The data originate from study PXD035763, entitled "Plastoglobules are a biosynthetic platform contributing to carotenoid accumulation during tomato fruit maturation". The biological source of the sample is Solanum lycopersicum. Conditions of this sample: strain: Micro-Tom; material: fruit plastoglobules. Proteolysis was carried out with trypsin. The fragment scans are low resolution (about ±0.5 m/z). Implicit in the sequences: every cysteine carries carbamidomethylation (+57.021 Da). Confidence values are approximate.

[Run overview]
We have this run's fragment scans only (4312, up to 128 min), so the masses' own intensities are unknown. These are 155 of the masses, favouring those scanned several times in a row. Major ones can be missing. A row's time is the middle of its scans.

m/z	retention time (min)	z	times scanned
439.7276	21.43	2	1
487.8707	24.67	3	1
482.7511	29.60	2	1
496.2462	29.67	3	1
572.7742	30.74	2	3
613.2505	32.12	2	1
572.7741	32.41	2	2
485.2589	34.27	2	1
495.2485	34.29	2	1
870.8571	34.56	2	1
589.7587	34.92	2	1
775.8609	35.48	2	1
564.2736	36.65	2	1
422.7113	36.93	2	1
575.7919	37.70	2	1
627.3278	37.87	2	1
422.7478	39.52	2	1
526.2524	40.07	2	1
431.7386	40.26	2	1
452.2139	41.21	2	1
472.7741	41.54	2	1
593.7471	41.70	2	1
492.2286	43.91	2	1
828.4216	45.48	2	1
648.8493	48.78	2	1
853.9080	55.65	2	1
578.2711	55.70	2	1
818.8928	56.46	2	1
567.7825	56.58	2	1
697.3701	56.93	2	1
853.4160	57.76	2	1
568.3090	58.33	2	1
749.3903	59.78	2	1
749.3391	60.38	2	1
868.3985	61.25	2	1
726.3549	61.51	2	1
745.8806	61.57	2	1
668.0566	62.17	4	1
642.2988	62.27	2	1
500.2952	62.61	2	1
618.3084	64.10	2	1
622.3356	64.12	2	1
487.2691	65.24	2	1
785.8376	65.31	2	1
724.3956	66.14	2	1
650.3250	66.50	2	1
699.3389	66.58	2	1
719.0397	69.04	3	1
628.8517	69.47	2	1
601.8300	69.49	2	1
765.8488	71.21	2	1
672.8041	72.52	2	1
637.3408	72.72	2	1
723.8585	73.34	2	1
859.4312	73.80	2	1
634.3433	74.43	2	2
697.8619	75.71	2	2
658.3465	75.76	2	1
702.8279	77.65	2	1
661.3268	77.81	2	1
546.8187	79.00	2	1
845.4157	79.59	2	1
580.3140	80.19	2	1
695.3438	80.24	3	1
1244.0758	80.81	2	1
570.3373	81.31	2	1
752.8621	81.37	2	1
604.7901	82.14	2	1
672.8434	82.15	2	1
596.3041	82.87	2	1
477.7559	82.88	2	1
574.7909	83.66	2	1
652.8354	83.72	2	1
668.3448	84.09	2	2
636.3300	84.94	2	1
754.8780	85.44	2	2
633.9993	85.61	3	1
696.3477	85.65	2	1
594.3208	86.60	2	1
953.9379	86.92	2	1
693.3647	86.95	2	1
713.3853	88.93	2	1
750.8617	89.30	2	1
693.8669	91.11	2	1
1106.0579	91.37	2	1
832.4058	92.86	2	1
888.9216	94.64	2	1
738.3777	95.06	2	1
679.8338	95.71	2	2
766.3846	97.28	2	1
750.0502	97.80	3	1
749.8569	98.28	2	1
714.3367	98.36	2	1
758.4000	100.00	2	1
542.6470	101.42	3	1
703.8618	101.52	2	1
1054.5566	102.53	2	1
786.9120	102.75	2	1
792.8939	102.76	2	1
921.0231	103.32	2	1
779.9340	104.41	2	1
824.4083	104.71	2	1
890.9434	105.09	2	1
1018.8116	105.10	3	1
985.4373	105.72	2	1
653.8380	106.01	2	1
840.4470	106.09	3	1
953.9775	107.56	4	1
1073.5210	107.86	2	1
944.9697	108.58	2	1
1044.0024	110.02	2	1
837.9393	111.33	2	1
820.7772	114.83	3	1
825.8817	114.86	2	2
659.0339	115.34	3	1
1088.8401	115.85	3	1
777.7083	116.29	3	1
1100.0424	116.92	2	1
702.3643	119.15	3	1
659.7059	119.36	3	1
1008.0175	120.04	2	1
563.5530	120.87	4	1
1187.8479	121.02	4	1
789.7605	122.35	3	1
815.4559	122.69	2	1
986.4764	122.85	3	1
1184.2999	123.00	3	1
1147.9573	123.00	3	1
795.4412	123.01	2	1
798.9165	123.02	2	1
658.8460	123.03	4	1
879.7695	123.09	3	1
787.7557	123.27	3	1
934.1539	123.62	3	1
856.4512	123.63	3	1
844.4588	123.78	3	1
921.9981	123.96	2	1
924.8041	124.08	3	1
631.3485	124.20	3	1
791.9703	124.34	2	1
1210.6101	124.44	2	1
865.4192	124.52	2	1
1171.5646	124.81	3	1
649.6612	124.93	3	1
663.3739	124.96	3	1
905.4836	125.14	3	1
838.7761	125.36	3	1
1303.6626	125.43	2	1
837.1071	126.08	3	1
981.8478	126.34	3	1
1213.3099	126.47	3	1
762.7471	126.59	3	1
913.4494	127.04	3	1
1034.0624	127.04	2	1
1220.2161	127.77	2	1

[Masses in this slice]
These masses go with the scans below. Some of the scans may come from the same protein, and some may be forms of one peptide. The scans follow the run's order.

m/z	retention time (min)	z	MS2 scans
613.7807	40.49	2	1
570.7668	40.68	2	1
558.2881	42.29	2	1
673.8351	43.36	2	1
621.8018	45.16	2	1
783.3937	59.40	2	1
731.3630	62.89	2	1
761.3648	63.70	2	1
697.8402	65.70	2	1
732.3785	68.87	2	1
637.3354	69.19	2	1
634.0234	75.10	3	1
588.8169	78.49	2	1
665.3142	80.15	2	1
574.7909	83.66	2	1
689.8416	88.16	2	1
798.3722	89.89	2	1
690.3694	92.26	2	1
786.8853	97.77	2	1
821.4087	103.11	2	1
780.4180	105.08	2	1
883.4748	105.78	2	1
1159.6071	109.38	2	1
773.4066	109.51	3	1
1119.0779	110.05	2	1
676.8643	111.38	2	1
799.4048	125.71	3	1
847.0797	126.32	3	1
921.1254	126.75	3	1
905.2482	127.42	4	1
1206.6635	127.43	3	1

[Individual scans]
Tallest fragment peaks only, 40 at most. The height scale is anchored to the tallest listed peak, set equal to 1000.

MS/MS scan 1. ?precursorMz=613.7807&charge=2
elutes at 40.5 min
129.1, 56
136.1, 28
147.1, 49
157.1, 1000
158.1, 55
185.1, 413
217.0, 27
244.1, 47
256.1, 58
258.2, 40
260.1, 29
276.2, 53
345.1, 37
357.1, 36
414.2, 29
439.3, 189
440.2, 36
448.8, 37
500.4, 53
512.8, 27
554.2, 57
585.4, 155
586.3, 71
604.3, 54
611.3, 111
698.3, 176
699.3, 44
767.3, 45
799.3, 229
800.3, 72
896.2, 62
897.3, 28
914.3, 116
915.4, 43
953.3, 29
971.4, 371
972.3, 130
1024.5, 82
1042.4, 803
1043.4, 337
Ranked matches:
* AIAGDTSGDYEK (confidence 99%)
From: Annexin (AN35, A0A3Q7G528)
Annotated peaks:
- y1-18, 129.1
- imm(Y), 136.1
- y1, 147.1
- a2, 157.1
- b2, 185.1
- b3, 256.1
- y2-18, 258.2
- y2, 276.2
- y3, 439.3
- y3 isotope, 440.2
- y4, 554.2
- y5, 611.3
- y6, 698.3
- y6 isotope, 699.3
- y7, 799.3
- y7 isotope, 800.3
- y8-18, 896.2
- y8, 914.3
- y8 isotope, 915.4
- y9-18, 953.3
- y9, 971.4
- y9 isotope, 972.3
- y10-18, 1024.5
- y10, 1042.4
- y10 isotope, 1043.4

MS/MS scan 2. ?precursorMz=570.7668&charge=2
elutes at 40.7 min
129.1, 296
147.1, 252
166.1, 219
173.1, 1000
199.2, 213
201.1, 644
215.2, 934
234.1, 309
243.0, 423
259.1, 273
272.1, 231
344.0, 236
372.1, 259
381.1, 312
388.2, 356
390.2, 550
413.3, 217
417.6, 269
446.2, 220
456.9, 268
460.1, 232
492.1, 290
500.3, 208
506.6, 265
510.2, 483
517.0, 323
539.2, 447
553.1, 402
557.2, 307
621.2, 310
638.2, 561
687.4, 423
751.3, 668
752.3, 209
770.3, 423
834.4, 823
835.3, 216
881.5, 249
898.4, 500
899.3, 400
Ranked matches:
* LEM(ox)LQEM(ox)SK (confidence 99%)
From: acetyl-CoA carboxytransferase (LOC101256513, A0A3Q7HZ02)
Annotated peaks:
- y1-18, 129.1
- y1, 147.1
- a2, 215.2
- y2, 234.1
- b2, 243.0
- b3-18, 372.1
- y3, 381.1
- b3, 390.2
- y4-18, 492.1
- y4, 510.2
- y5, 638.2
- y6, 751.3
- y6 isotope, 752.3
- y7, 898.4

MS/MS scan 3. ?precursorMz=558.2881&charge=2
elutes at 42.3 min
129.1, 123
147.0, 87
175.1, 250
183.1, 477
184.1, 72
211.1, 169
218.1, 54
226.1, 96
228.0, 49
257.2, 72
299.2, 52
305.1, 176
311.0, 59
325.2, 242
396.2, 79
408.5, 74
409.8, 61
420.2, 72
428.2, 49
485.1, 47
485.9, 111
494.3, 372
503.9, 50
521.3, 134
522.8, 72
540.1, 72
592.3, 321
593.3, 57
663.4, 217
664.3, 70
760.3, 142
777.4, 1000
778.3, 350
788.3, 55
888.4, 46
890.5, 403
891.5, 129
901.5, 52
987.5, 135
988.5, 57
Ranked matches:
* GAPLNAATDSAK (confidence 99%)
From: Uncharacterized protein (A0A3Q7JDN9)
Annotated peaks:
- b2, 129.1
- y1, 147.0
- y2, 218.1
- b3, 226.1
- y3, 305.1
- y4, 420.2
- y10^2+, 494.3
- y5, 521.3
- y6, 592.3
- y6 isotope, 593.3
- y7, 663.4
- y7 isotope, 664.3
- y8-17, 760.3
- y8, 777.4
- y8 isotope, 778.3
- y9, 890.5
- y9 isotope, 891.5
- y10, 987.5
- y10 isotope, 988.5

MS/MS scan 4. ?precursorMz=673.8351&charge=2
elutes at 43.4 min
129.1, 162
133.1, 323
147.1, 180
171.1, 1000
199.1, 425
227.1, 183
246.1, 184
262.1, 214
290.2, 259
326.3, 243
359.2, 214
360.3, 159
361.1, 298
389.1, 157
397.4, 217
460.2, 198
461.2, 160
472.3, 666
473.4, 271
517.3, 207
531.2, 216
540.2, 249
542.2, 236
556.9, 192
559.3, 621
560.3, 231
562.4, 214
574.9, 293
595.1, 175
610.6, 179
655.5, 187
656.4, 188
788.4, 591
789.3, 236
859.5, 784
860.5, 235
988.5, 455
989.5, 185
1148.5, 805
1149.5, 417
Ranked matches:
* VVCEATQSPEVK (confidence 99%)
From: Importin N-terminal domain-containing protein (LOC101263498, A0A3Q7FMV9)
Annotated peaks:
- y1-18, 129.1
- y1, 147.1
- a2, 171.1
- b2, 199.1
- y2, 246.1
- b3, 359.2
- a4, 460.2
- y4, 472.3
- y4 isotope, 473.4
- a5, 531.2
- y5 or b5, 559.3
- y10^2+, 574.9
- y7, 788.4
- y7 isotope, 789.3
- y8, 859.5
- y8 isotope, 860.5
- y9, 988.5
- y9 isotope, 989.5
- y10, 1148.5
- y10 isotope, 1149.5

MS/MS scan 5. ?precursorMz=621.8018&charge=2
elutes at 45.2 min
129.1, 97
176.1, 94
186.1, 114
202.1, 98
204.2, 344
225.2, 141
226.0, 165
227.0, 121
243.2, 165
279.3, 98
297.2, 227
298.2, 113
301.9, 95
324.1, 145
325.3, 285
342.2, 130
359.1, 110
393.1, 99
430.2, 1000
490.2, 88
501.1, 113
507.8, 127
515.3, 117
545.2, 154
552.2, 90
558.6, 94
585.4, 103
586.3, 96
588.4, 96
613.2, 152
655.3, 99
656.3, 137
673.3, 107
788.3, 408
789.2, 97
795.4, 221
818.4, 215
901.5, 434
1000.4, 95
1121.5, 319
Ranked matches:
* QNVIDQDPEGK (confidence 99%)
From: Clp R domain-containing protein (A0A3Q7F952)
Annotated peaks:
- y1-18, 129.1
- y2-18, 186.1
- y2, 204.2
- b2-18, 225.2
- b2-17, 226.0
- b2, 243.2
- b3-18, 324.1
- b3-17, 325.3
- b3, 342.2
- y4, 430.2
- y5, 545.2
- b5-18, 552.2
- y6-18, 655.3
- y6-17, 656.3
- y6, 673.3
- y7, 788.3
- y7 isotope, 789.2
- b7-18, 795.4
- y8, 901.5
- y9, 1000.4

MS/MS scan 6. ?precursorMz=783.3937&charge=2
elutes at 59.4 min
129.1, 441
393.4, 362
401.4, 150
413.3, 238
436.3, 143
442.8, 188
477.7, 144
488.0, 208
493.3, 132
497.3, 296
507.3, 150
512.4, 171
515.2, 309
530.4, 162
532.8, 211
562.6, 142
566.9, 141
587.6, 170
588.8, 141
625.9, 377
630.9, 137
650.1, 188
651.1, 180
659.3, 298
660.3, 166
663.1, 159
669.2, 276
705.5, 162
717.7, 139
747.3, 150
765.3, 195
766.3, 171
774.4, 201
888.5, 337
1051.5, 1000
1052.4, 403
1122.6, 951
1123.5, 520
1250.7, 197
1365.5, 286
Ranked matches:
* ISDKAYNDEEIIR (confidence 99%)
From: Annexin (AN35, A0A3Q7G528)
Annotated peaks:
- y3, 401.4
- b5-18, 497.3
- y4-18, 512.4
- b5, 515.2
- y4, 530.4
- y10^2+, 625.9
- y5, 659.3
- y7, 888.5
- y8, 1051.5
- y8 isotope, 1052.4
- y9, 1122.6
- y9 isotope, 1123.5
- y10, 1250.7

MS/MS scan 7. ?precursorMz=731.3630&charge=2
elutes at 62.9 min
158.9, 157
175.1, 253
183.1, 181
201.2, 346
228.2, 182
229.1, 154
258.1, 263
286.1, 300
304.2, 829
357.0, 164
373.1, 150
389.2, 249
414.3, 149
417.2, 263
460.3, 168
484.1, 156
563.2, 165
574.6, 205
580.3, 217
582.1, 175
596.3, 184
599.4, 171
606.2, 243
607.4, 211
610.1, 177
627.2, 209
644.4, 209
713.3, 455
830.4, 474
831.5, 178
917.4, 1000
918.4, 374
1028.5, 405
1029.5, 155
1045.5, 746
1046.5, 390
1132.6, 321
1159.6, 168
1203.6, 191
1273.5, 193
Ranked matches:
* TSDIQSGEQVLER (confidence 98%)
From: ABC transporter domain-containing protein (ABCG11, A0A3Q7H6D6)
Annotated peaks:
- y1, 175.1
- b3-18, 286.1
- y2, 304.2
- a4, 389.2
- y3 or b4, 417.2
- y10^2+, 580.3
- y5, 644.4
- y7, 830.4
- y7 isotope, 831.5
- y8, 917.4
- y8 isotope, 918.4
- y9-17 or b10-17, 1028.5
- y9, 1045.5
- y9 isotope, 1046.5
- y11, 1273.5

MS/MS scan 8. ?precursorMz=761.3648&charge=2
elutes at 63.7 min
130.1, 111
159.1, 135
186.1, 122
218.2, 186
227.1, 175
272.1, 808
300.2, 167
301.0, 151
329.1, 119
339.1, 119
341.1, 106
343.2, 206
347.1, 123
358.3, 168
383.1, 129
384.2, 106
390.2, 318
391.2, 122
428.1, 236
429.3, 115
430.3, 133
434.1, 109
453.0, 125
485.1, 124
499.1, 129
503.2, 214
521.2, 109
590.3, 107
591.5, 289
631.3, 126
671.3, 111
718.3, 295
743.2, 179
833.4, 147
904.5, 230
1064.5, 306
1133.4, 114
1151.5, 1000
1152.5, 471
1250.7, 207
Ranked matches:
* TGLVSCADSQIGDAK (confidence 99%)
From: ABC transporter domain-containing protein (ABCG11, A0A3Q7H6D6)
Annotated peaks:
- y1-17, 130.1
- b2, 159.1
- y2, 218.2
- b3, 272.1
- a4, 343.2
- y4, 390.2
- a5, 430.3
- y9^2+, 453.0
- y5, 503.2
- a6, 590.3
- y6, 631.3
- b7-18, 671.3
- y7, 718.3
- y8, 833.4
- y9, 904.5
- y10, 1064.5
- y11-18, 1133.4
- y11, 1151.5
- y11 isotope, 1152.5
- y12, 1250.7

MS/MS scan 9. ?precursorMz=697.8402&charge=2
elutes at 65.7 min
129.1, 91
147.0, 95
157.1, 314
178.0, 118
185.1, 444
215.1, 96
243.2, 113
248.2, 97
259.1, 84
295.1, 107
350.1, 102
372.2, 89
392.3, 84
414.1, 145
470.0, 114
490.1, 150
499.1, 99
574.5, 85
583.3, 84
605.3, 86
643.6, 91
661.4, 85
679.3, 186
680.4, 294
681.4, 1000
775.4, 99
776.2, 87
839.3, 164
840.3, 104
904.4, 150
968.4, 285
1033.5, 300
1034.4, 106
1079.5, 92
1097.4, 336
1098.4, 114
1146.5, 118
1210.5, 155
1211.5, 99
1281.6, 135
Ranked matches:
* IAIEESM(ox)DELTK (confidence 99%)
From: acetyl-CoA carboxytransferase (LOC101256513, A0A3Q7HZ02)
Annotated peaks:
- y1-18, 129.1
- y1, 147.0
- a2, 157.1
- b2, 185.1
- y2, 248.2
- y5, 605.3
- y7, 839.3
- y7 isotope, 840.3
- y8, 968.4
- b9, 1034.4
- y9-18, 1079.5
- y9, 1097.4
- y9 isotope, 1098.4
- y10, 1210.5
- y10 isotope, 1211.5
- y11, 1281.6

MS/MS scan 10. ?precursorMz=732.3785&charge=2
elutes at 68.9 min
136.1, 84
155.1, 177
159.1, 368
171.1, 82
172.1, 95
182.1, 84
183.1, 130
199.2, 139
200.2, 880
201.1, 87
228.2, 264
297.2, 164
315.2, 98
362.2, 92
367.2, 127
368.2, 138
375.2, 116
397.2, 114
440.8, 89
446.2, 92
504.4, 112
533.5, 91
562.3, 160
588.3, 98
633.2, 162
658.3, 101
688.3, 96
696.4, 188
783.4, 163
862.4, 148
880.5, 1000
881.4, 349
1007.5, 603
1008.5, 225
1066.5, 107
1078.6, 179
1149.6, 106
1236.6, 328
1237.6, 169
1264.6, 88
Ranked matches:
* NISAAPNYASLTNK (confidence 99%)
From: acetyl-CoA carboxytransferase (LOC101256513, A0A3Q7HZ02)
Annotated peaks:
- imm(Y), 136.1
- a2, 200.2
- b2, 228.2
- b3-18, 297.2
- b3, 315.2
- y3, 362.2
- b4-18, 368.2
- y9^2+, 504.4
- y5, 562.3
- y9, 1007.5
- y9 isotope, 1008.5
- y10, 1078.6
- y11, 1149.6
- y12, 1236.6
- y12 isotope, 1237.6

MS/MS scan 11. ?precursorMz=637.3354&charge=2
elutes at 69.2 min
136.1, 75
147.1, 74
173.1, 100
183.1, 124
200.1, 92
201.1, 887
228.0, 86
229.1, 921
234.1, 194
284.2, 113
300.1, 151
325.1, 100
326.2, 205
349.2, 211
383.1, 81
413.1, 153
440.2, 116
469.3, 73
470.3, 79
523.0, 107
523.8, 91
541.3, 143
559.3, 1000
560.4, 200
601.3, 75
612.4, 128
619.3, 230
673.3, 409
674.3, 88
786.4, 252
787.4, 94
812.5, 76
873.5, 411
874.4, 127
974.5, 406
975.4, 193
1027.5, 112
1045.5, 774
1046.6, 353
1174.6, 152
Ranked matches:
* VEATSINPLDSK (confidence 99%)
From: Fructose-bisphosphate aldolase (FBA4, A0A3Q7I3U9)
Annotated peaks:
- y1, 147.1
- a2, 201.1
- b2, 229.1
- y2, 234.1
- b3, 300.1
- y3, 349.2
- b4-18, 383.1
- b5-18, 470.3
- y10^2+, 523.8
- y5-18, 541.3
- y5, 559.3
- y5 isotope, 560.4
- b6, 601.3
- y6, 673.3
- y6 isotope, 674.3
- y7, 786.4
- y7 isotope, 787.4
- b8, 812.5
- y8, 873.5
- y8 isotope, 874.4
- y9, 974.5
- y9 isotope, 975.4
- y10-18, 1027.5
- y10, 1045.5
- y10 isotope, 1046.6
- y11, 1174.6

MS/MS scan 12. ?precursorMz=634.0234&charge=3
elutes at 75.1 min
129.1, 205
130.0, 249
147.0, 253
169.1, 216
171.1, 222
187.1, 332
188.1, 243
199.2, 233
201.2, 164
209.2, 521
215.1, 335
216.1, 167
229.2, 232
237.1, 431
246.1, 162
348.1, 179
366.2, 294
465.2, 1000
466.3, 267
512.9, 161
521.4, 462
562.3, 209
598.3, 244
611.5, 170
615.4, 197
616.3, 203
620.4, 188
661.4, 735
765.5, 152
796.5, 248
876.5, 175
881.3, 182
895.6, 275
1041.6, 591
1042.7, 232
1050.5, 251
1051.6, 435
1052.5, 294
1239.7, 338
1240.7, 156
Ranked matches:
* HVEVPVPTPNKDEVLVK (confidence 99%)
From: Fructose-bisphosphate aldolase (FBA4, A0A3Q7I3U9)
Annotated peaks:
- y1-18, 129.1
- y1-17, 130.0
- y1, 147.0
- a2, 209.2
- y2-17, 229.2
- b2, 237.1
- y2, 246.1
- b3-18 or y9^3+, 348.1
- b3, 366.2
- b4, 465.2
- b4 isotope, 466.3
- y9^2+, 521.4
- b5, 562.3
- y11-18^2+, 611.5
- y11^2+, 620.4
- b6, 661.4
- y9, 1041.6
- y9 isotope, 1042.7
- y11, 1239.7
- y11 isotope, 1240.7

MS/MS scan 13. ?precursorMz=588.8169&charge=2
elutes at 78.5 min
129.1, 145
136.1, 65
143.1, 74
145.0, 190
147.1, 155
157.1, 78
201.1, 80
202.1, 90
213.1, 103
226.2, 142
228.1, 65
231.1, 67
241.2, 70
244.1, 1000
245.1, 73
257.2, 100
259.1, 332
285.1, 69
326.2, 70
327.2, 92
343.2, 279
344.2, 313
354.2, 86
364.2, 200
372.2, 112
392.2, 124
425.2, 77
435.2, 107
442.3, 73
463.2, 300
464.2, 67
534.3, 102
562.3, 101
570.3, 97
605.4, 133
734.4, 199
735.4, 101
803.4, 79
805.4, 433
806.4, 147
Ranked matches:
* SGGGLAEYVVPK (confidence 99%)
From: Fructose-bisphosphate aldolase (FBA4, A0A3Q7I3U9)
Annotated peaks:
- y1-18, 129.1
- imm(Y), 136.1
- b2, 145.0
- y1, 147.1
- b3, 202.1
- y2-18, 226.2
- a4, 231.1
- b4-18, 241.2
- y2, 244.1
- b4, 259.1
- y3-17, 326.2
- y3, 343.2
- a5, 344.2
- b5-18, 354.2
- b5, 372.2
- y4, 442.3
- y5, 605.4
- y6, 734.4
- b8, 735.4
- y7, 805.4
- y7 isotope, 806.4

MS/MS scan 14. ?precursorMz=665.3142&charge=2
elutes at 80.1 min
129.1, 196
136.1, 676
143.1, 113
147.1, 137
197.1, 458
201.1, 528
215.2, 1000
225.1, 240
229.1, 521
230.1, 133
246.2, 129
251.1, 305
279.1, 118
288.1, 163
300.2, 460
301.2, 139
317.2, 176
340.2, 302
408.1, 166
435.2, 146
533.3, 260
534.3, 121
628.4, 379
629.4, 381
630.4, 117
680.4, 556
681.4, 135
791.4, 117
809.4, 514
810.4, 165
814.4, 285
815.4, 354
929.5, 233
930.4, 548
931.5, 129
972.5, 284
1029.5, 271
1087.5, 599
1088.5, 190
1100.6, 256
Ranked matches:
* EIDYEFSEAVK (confidence 99%)
From: acetyl-CoA carboxytransferase (LOC101256513, A0A3Q7HZ02)
Annotated peaks:
- y1-18, 129.1
- imm(Y), 136.1
- y1, 147.1
- a2, 215.2
- b2-18, 225.1
- y2-17, 229.1
- y2, 246.2
- y3-17, 300.2
- y3, 317.2
- b3-18, 340.2
- y5, 533.3
- y5 isotope, 534.3
- y6, 680.4
- y6 isotope, 681.4
- y7-18, 791.4
- y7, 809.4
- y7 isotope, 810.4
- y8, 972.5
- y9, 1087.5
- y9 isotope, 1088.5

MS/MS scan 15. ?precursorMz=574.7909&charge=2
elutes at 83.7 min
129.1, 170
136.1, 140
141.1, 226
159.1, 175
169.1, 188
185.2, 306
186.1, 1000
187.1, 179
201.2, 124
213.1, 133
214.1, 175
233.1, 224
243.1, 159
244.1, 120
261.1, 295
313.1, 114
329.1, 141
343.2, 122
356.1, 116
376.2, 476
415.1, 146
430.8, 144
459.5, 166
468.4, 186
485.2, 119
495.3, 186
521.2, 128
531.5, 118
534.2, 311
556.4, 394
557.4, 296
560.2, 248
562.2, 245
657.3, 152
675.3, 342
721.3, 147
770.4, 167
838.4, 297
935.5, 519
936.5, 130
Ranked matches:
* NVPYDWINK (confidence 99%)
From: Methyltransferase (LOC101251208, A0A3Q7IMD4)
Annotated peaks:
- y1-18, 129.1
- imm(Y), 136.1
- imm(W), 159.1
- a2, 186.1
- b2, 214.1
- y2-18, 243.1
- y2, 261.1
- y7^2+, 468.4
- y4, 560.2
- y5-18, 657.3
- y5, 675.3
- y6, 838.4
- y7, 935.5
- y7 isotope, 936.5

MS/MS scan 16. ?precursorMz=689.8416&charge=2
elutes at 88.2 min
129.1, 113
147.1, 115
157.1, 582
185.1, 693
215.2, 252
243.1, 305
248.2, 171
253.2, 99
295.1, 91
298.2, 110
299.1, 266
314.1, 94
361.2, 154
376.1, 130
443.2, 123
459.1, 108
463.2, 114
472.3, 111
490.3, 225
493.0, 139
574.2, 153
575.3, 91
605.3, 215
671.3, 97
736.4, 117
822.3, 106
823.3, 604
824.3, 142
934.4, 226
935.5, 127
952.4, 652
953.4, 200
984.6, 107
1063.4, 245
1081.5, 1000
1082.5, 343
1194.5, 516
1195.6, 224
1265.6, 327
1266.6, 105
Against scan 9, this peptide measures about 16.00 Da lighter. Recurring here: that scan's b2, y1, y2 and y5. Moved by the same mass: that scan's y7 to 823.3, y8 to 952.4, y9 to 1081.5, y10 to 1194.5, y11 to 1265.6.
Ranked matches:
* IAIEESMDELTK (confidence 99%)
From: acetyl-CoA carboxytransferase (LOC101256513, A0A3Q7HZ02)
Annotated peaks:
- y1-18, 129.1
- y1, 147.1
- a2, 157.1
- b2, 185.1
- y2, 248.2
- b3, 298.2
- y3, 361.2
- y4-18, 472.3
- y4, 490.3
- y5, 605.3
- y6, 736.4
- y7, 823.3
- y7 isotope, 824.3
- y8-18, 934.4
- y8-18 isotope, 935.5
- y8, 952.4
- y8 isotope, 953.4
- y9-18, 1063.4
- y9, 1081.5
- y9 isotope, 1082.5
- y10, 1194.5
- y10 isotope, 1195.6
- y11, 1265.6
- y11 isotope, 1266.6

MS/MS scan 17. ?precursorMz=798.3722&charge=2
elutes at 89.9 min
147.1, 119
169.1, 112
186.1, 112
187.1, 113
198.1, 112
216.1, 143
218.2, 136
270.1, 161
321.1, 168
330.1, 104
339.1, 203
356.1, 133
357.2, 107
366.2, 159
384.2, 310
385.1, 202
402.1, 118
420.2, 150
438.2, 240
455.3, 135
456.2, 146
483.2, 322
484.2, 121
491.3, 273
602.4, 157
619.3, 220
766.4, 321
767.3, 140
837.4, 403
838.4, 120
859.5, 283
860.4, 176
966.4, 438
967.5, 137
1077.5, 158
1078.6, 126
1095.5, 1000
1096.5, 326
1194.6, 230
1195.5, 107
Ranked matches:
* EGTNVEEAFQCIAK (confidence 99%)
From: Ras-related protein Rab7 (LOC101263553, A0A3Q7ETC3)
Annotated peaks:
- y1, 147.1
- b2-18, 169.1
- b2, 187.1
- y2, 218.2
- b3-18, 270.1
- b4-18, 384.2
- b4, 402.1
- b5-18, 483.2
- y4, 491.3
- a6 or y5-17, 602.4
- y5, 619.3
- y6, 766.4
- y6 isotope, 767.3
- y7, 837.4
- y7 isotope, 838.4
- y8, 966.4
- y8 isotope, 967.5
- y9-18 or a10, 1077.5
- y9, 1095.5
- y9 isotope, 1096.5
- y10, 1194.6
- y10 isotope, 1195.5

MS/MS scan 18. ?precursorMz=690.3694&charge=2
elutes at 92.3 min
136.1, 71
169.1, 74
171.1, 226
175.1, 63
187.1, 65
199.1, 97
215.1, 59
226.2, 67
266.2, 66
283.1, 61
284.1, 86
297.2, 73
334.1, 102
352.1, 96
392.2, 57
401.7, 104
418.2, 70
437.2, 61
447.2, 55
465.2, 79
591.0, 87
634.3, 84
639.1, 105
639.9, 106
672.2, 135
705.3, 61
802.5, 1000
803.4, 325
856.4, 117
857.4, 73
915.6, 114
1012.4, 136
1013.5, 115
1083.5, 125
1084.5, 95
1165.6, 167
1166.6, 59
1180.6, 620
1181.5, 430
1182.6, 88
Ranked matches:
* ITSYLPAGGPFTR (confidence 99%)
From: biotin carboxylase (A0A3Q7ES85)
Annotated peaks:
- imm(Y), 136.1
- y1, 175.1
- a2, 187.1
- b2, 215.1
- b3-18, 284.1
- y8^2+, 401.7
- a4, 437.2
- b4-18, 447.2
- b4, 465.2
- y6, 634.3
- y7, 705.3
- y8, 802.5
- y9, 915.6
- y11, 1165.6
- y11 isotope, 1166.6

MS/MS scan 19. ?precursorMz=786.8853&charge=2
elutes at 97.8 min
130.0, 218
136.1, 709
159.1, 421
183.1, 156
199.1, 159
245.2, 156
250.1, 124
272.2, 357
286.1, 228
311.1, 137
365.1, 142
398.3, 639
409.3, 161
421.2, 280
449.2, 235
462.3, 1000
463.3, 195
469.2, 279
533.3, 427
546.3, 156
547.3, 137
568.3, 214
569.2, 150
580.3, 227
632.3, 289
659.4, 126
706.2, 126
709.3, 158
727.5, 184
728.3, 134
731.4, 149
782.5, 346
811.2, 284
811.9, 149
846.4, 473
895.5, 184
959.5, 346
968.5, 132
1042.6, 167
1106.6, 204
Ranked matches:
* ESSYFIDVVAPM(ox)AK (confidence 99%)
From: Methyltransferase (LOC101251208, A0A3Q7IMD4)
Annotated peaks:
- y1-17, 130.0
- imm(Y), 136.1
- b2-18, 199.1
- b3-18, 286.1
- y3, 365.1
- b4-18, 449.2
- y4, 462.3
- y4 isotope, 463.3
- y5, 533.3
- y6, 632.3
- b6-18, 709.3
- b6, 727.5
- y7, 731.4
- y8, 846.4
- y9, 959.5
- y10, 1106.6

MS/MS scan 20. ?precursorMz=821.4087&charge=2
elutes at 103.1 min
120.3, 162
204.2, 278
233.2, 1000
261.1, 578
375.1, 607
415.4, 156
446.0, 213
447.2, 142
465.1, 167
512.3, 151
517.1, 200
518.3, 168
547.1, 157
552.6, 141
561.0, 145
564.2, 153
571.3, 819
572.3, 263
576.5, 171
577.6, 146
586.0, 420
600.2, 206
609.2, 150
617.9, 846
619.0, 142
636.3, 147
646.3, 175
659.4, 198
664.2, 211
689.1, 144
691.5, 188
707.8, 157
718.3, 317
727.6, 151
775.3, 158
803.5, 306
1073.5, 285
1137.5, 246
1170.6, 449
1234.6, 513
Ranked matches:
* FIFPGGGTM(ox)FPNGVGK (confidence 90%)
From: Methyltransferase (LOC101251208, A0A3Q7IMD4)
Annotated peaks:
- y2, 204.2
- a2, 233.2
- b2, 261.1
- y10^2+, 512.3
- y6, 571.3
- y6 isotope, 572.3
- y13^2+, 617.9
- y14^2+, 691.5
- y7, 718.3
- y12, 1137.5
- y13, 1234.6

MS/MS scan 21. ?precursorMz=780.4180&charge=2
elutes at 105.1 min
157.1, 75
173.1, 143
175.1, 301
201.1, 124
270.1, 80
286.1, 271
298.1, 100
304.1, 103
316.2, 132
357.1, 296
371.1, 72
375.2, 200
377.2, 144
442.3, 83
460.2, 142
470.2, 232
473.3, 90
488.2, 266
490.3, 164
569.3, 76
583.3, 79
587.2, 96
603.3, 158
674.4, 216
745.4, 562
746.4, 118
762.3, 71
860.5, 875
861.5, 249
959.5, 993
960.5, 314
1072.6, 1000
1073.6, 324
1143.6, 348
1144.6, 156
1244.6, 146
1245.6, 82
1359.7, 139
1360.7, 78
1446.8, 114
Ranked matches:
* ISDTALVDAAILSDR (confidence 99%)
From: Clp R domain-containing protein (A0A3Q7F952)
Annotated peaks:
- y1-18, 157.1
- a2, 173.1
- y1, 175.1
- b2, 201.1
- b3-18, 298.1
- b3, 316.2
- y3, 377.2
- a5, 460.2
- b5-18, 470.2
- y4-17, 473.3
- b5, 488.2
- y4, 490.3
- b6-18, 583.3
- y5, 603.3
- y6, 674.4
- y7, 745.4
- y7 isotope, 746.4
- y8, 860.5
- y8 isotope, 861.5
- y9, 959.5
- y9 isotope, 960.5
- y10, 1072.6
- y10 isotope, 1073.6
- y11, 1143.6
- y11 isotope, 1144.6
- y12, 1244.6
- y12 isotope, 1245.6
- y13, 1359.7
- y13 isotope, 1360.7
- y14, 1446.8

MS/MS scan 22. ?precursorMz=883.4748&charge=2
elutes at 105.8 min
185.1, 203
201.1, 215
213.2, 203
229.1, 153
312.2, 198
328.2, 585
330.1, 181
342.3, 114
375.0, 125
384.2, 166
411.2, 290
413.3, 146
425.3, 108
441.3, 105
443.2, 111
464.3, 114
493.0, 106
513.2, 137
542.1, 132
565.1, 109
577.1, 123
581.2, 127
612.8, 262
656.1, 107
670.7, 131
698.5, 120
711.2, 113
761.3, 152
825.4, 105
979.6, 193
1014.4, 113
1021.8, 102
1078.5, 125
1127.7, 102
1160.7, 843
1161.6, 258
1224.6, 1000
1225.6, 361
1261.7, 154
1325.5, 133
Ranked matches:
* VIDLTPGASSM(ox)LTFAVK (confidence 99%)
From: Fructose-bisphosphate aldolase (FBA4, A0A3Q7I3U9)
Annotated peaks:
- a2, 185.1
- b2, 213.2
- y2-17, 229.1
- b3, 328.2
- a4, 413.3
- b4, 441.3
- y4, 464.3
- y12^2+, 612.8
- y7, 825.4
- y11, 1127.7
- y12, 1224.6
- y12 isotope, 1225.6
- y13, 1325.5

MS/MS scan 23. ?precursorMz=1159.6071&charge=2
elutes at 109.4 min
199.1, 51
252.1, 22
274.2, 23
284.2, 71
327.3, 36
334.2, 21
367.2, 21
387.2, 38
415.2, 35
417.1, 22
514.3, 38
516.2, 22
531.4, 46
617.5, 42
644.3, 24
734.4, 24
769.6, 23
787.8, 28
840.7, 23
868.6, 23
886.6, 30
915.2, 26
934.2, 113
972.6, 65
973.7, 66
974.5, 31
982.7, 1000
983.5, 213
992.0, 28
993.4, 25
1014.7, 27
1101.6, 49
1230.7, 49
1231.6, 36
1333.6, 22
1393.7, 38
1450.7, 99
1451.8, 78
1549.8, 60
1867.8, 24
Ranked matches:
* LIGAPPGYVGYEEGGQLTEIVR (confidence 99%)
From: Clp R domain-containing protein (A0A3Q7F952)
Annotated peaks:
- a2, 199.1
- y2, 274.2
- b3, 284.2
- a4, 327.3
- y3, 387.2
- y4, 516.2
- b6-18, 531.4
- y5, 617.5
- b8, 769.6
- b9, 868.6
- y17^2+, 934.2
- y9, 972.6
- y18-18^2+, 973.7
- y18^2+, 982.7
- y10, 1101.6
- y11, 1230.7
- y11 isotope, 1231.6
- y12, 1393.7
- y13, 1450.7
- y13 isotope, 1451.8
- y14, 1549.8

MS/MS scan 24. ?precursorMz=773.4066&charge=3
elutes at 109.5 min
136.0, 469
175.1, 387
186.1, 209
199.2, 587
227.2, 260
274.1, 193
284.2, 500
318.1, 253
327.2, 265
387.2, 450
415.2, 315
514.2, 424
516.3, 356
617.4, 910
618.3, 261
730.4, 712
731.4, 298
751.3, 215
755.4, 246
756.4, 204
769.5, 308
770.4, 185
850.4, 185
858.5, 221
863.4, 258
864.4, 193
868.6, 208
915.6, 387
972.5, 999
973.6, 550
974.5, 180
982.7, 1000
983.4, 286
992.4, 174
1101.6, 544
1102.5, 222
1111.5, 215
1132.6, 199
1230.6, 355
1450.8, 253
Same neutral mass as scan 23, in a different charge state and at about the same time. Recurring here: scan 23's y3, y4, y5, y9, y10, y11, y13 and y18^2+.
Ranked matches:
* LIGAPPGYVGYEEGGQLTEIVR (confidence 99%)
From: Clp R domain-containing protein (A0A3Q7F952)
Annotated peaks:
- imm(Y), 136.0
- y1, 175.1
- a2, 199.2
- b2, 227.2
- y2, 274.1
- b3, 284.2
- a4, 327.2
- y3, 387.2
- y4, 516.3
- y5, 617.4
- y5 isotope, 618.3
- y6, 730.4
- y6 isotope, 731.4
- b8-18, 751.3
- b8, 769.5
- b8 isotope, 770.4
- y7, 858.5
- b9, 868.6
- y8, 915.6
- y9, 972.5
- y9 isotope, 973.6
- y18^2+, 982.7
- y10, 1101.6
- y10 isotope, 1102.5
- y11, 1230.6
- y13, 1450.8

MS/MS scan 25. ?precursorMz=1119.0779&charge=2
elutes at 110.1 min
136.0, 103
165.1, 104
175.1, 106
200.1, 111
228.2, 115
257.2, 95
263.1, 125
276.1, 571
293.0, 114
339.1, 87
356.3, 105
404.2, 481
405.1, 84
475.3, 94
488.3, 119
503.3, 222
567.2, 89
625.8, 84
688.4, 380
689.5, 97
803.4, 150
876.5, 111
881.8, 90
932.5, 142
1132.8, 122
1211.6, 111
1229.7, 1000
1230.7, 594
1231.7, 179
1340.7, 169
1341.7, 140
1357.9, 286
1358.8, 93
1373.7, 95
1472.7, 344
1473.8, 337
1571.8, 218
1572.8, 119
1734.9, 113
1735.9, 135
Ranked matches:
* FQQVYVDQPTVEDTVSILR (confidence 99%)
From: Clp R domain-containing protein (A0A3Q7F952)
Annotated peaks:
- imm(Y), 136.0
- y1, 175.1
- b2, 276.1
- b3, 404.2
- b3 isotope, 405.1
- a4, 475.3
- y4, 488.3
- b4, 503.3
- y6, 688.4
- y6 isotope, 689.5
- y7, 803.4
- y8, 932.5
- y10, 1132.8
- y11-18, 1211.6
- y11, 1229.7
- y11 isotope, 1230.7
- y12-17, 1340.7
- y12-17 isotope, 1341.7
- y12, 1357.9
- y12 isotope, 1358.8
- y13, 1472.7
- y13 isotope, 1473.8
- y14, 1571.8
- y14 isotope, 1572.8
- y15, 1734.9
- y15 isotope, 1735.9

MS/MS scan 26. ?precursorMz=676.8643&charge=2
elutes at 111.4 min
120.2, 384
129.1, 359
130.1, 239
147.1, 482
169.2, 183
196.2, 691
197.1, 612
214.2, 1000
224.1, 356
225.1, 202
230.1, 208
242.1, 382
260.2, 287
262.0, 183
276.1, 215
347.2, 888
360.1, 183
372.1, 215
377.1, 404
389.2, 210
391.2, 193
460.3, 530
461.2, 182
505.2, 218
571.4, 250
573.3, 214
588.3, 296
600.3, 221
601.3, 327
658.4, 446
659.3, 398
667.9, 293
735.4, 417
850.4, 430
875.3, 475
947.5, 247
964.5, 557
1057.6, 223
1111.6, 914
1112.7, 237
Ranked matches:
* QLFNDFQISLK (confidence 99%)
From: Clp R domain-containing protein (A0A3Q7F952)
Annotated peaks:
- imm(F), 120.2
- y1-18, 129.1
- y1, 147.1
- a2, 214.2
- b2-18, 224.1
- b2, 242.1
- y2, 260.2
- y3, 347.2
- b3-17, 372.1
- b3, 389.2
- y4, 460.3
- y4 isotope, 461.2
- y5-17, 571.4
- y5, 588.3
- b5-18, 600.3
- precursor-18^2+, 667.9
- y6, 735.4
- y7, 850.4
- b7-18, 875.3
- y8-17, 947.5
- y8, 964.5
- y9, 1111.6
- y9 isotope, 1112.7

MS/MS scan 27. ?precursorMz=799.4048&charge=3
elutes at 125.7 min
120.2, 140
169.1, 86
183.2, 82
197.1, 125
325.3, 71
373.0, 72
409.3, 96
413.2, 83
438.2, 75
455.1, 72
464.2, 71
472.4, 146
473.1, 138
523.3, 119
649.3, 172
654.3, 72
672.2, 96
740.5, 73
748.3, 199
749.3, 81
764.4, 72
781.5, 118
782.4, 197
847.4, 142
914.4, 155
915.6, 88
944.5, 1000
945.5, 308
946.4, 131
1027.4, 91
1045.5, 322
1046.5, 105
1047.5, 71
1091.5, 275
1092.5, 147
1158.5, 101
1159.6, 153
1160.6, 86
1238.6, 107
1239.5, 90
Ranked matches:
* LSDKDIIEMIFFPVVNEACR (confidence 90%)
From: Uncharacterized protein (A0A3Q7JDN9)
Annotated peaks:
- imm(F), 120.2
- b2-18, 183.2
- y5^2+, 325.3
- b9^2+, 523.3
- y5, 649.3
- b6-18, 654.3
- y6, 748.3
- y6 isotope, 749.3
- y7, 847.4
- b8, 914.4
- b8 isotope, 915.6
- y8, 944.5
- y8 isotope, 945.5
- b9-18, 1027.4
- b9, 1045.5
- b9 isotope, 1046.5
- y9, 1091.5
- y9 isotope, 1092.5
- b10, 1158.5
- y10, 1238.6
- y10 isotope, 1239.5

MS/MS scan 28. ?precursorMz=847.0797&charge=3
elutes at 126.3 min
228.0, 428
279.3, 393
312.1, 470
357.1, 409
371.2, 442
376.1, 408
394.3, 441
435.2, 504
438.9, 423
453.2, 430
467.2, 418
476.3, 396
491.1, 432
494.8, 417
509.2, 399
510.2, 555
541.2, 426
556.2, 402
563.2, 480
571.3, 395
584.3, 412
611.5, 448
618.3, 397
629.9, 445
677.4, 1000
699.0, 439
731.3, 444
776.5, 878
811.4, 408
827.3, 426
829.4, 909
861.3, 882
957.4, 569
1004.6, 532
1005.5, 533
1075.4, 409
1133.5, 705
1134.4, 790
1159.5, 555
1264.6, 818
Ranked matches:
* INEFNNEITTVMEDLVNSTDLK (confidence 99%)
From: acetyl-CoA carboxytransferase (LOC101256513, A0A3Q7HZ02)
Annotated peaks:
- b2, 228.0
- b3, 357.1
- y4, 476.3
- y5, 563.2
- b5, 618.3
- y6, 677.4
- y7, 776.5
- b7, 861.3
- y9, 1004.6
- b9, 1075.4
- y10, 1133.5
- b10-17, 1159.5
- y11, 1264.6

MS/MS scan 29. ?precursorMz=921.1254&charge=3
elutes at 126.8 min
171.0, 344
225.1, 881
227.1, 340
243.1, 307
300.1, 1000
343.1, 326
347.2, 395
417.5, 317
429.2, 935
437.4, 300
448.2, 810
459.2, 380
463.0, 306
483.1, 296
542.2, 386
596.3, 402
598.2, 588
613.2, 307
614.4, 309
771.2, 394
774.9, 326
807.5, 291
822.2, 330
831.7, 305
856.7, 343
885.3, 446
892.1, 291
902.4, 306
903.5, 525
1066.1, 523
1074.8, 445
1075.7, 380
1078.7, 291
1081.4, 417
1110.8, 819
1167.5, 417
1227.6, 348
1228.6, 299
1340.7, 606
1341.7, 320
Ranked matches:
* (ac)-SLGEIASTYACLILHDDDIAITAEK (confidence 90%)
From: 60S acidic ribosomal protein P1 (A0A3Q7EQP0)
Annotated peaks:
- b2-18 or y4^2+, 225.1
- b2, 243.1
- b3, 300.1
- y3, 347.2
- b4, 429.2
- y4, 448.2
- b9^2+, 483.1
- b5, 542.2
- b6, 613.2
- y11^2+, 614.4
- y20^2+, 1110.8
- y21^2+ or a11, 1167.5
- y11, 1227.6
- y11 isotope, 1228.6
- y12, 1340.7
- y12 isotope, 1341.7

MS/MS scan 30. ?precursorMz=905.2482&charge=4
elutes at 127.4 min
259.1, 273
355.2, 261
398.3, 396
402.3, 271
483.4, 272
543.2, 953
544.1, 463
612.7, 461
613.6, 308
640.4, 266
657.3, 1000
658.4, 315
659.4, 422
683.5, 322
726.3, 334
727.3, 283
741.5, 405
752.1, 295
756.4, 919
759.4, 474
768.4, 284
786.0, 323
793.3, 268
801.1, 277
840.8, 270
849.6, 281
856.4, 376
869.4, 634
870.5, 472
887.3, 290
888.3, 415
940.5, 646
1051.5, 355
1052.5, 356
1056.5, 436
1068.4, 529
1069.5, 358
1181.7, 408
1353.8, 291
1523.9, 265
Ranked matches:
* DSLTVSRPAEVSAAEGAGLVIAGLTALQALVNPAEVK (confidence 90%)
From: Fructose-bisphosphate aldolase (FBA4, A0A3Q7I3U9)
Annotated peaks:
- b5^2+, 259.1
- y5, 543.2
- y5 isotope, 544.1
- y6, 657.3
- y6 isotope, 658.4
- y7, 756.4
- b7, 759.4
- b16^2+, 786.0
- b18-18^2+, 840.8
- b8, 856.4
- y8, 869.4
- y9, 940.5
- b10, 1056.5
- y11, 1181.7
- y13, 1353.8
- y15, 1523.9

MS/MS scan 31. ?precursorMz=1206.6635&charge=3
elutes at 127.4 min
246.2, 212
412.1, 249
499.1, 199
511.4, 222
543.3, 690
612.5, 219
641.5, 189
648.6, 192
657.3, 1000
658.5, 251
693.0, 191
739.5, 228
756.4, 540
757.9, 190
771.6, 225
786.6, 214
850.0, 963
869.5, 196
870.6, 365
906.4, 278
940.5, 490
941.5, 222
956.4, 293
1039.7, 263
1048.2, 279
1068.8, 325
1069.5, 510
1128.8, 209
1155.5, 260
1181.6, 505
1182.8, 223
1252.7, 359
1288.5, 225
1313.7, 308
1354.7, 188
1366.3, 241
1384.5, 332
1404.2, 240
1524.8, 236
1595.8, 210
The same neutral mass as scan 30, at another charge and at about the same time. Shared peaks include that scan's y5, y6, y7, y8, y9 and y11.
Ranked matches:
* DSLTVSRPAEVSAAEGAGLVIAGLTALQALVNPAEVK (confidence 90%)
From: Fructose-bisphosphate aldolase (FBA4, A0A3Q7I3U9)
Annotated peaks:
- y2, 246.2
- y5, 543.3
- y6, 657.3
- y6 isotope, 658.5
- b14^2+, 693.0
- y7, 756.4
- b18^2+, 850.0
- y8, 869.5
- b19^2+, 906.4
- y9, 940.5
- y9 isotope, 941.5
- b20^2+, 956.4
- b22^2+, 1048.2
- y10, 1068.8
- b11, 1155.5
- y11, 1181.6
- y11 isotope, 1182.8
- y12, 1252.7
- b13, 1313.7
- b29-18^2+, 1366.3

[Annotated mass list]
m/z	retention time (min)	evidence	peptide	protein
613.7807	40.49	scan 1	AIAGDTSGDYEK	AN35
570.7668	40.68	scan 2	LEM(ox)LQEM(ox)SK	acetyl-CoA carboxytransferase (A0A3Q7HZ02)
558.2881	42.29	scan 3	GAPLNAATDSAK	Uncharacterized protein (A0A3Q7JDN9)
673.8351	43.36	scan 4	VVCEATQSPEVK	Importin N-terminal domain-containing protein (A0A3Q7FMV9)
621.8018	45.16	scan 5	QNVIDQDPEGK	Clp R domain-containing protein (A0A3Q7F952)
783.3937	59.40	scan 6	ISDKAYNDEEIIR	AN35
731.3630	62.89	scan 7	TSDIQSGEQVLER	ABCG11
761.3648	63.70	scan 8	TGLVSCADSQIGDAK	ABCG11
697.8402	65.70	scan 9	IAIEESM(ox)DELTK	acetyl-CoA carboxytransferase (A0A3Q7HZ02)
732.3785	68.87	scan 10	NISAAPNYASLTNK	acetyl-CoA carboxytransferase (A0A3Q7HZ02)
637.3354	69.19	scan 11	VEATSINPLDSK	FBA4
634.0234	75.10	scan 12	HVEVPVPTPNKDEVLVK	FBA4
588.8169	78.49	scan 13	SGGGLAEYVVPK	FBA4
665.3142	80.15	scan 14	EIDYEFSEAVK	acetyl-CoA carboxytransferase (A0A3Q7HZ02)
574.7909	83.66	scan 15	NVPYDWINK	Methyltransferase (A0A3Q7IMD4)
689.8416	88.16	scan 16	IAIEESMDELTK	acetyl-CoA carboxytransferase (A0A3Q7HZ02)
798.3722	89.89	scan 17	EGTNVEEAFQCIAK	Ras-related protein Rab7 (A0A3Q7ETC3)
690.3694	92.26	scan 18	ITSYLPAGGPFTR	biotin carboxylase (A0A3Q7ES85)
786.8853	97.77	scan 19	ESSYFIDVVAPM(ox)AK	Methyltransferase (A0A3Q7IMD4)
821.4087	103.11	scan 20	FIFPGGGTM(ox)FPNGVGK	Methyltransferase (A0A3Q7IMD4)
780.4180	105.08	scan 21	ISDTALVDAAILSDR	Clp R domain-containing protein (A0A3Q7F952)
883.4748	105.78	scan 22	VIDLTPGASSM(ox)LTFAVK	FBA4
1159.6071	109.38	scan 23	LIGAPPGYVGYEEGGQLTEIVR	Clp R domain-containing protein (A0A3Q7F952)
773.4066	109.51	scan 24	LIGAPPGYVGYEEGGQLTEIVR	Clp R domain-containing protein (A0A3Q7F952)
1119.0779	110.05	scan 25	FQQVYVDQPTVEDTVSILR	Clp R domain-containing protein (A0A3Q7F952)
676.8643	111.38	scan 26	QLFNDFQISLK	Clp R domain-containing protein (A0A3Q7F952)
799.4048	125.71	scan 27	LSDKDIIEMIFFPVVNEACR	Uncharacterized protein (A0A3Q7JDN9)
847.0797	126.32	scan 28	INEFNNEITTVMEDLVNSTDLK	acetyl-CoA carboxytransferase (A0A3Q7HZ02)
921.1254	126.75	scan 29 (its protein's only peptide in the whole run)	(ac)-SLGEIASTYACLILHDDDIAITAEK	60S acidic ribosomal protein P1 (A0A3Q7EQP0) (rests on one peptide)
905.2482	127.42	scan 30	DSLTVSRPAEVSAAEGAGLVIAGLTALQALVNPAEVK	FBA4
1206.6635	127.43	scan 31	DSLTVSRPAEVSAAEGAGLVIAGLTALQALVNPAEVK	FBA4

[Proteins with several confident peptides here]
- Scans 1 and 6: 2 peptides of Annexin (AN35, A0A3Q7G528). These scans cover residues 179-191 and 294-305 of its 316 residues.
- Scans 2, 9, 10, 14, 16 and 28: 5 peptides of acetyl-CoA carboxytransferase (LOC101256513, A0A3Q7HZ02). These scans cover residues 378-389, 476-486, 530-552 and 648-669 of its 761 residues.
- Scans 3 and 27: 2 peptides of Uncharacterized protein (A0A3Q7JDN9). These scans cover residues 650-669 and 739-750 of its 753 residues.
- Scans 5, 21, 23, 24, 25 and 26: 5 peptides of Clp R domain-containing protein (A0A3Q7F952). These scans cover residues 207-217, 230-240, 416-434, 448-462 and 744-765 of its 991 residues.
- Scans 7 and 8: 2 peptides of ABC transporter domain-containing protein (ABCG11, A0A3Q7H6D6). These scans cover residues 194-208 and 607-619 of its 710 residues.
- Scans 11, 12, 13, 22, 30 and 31: 5 peptides of Fructose-bisphosphate aldolase (FBA4, A0A3Q7I3U9). These scans cover residues 23-51, 101-149 and 247-263 of its 329 residues.
- Scans 15, 19 and 20: 3 peptides of Methyltransferase (LOC101251208, A0A3Q7IMD4). These scans cover residues 140-148, 163-178 and 549-562 of its 597 residues.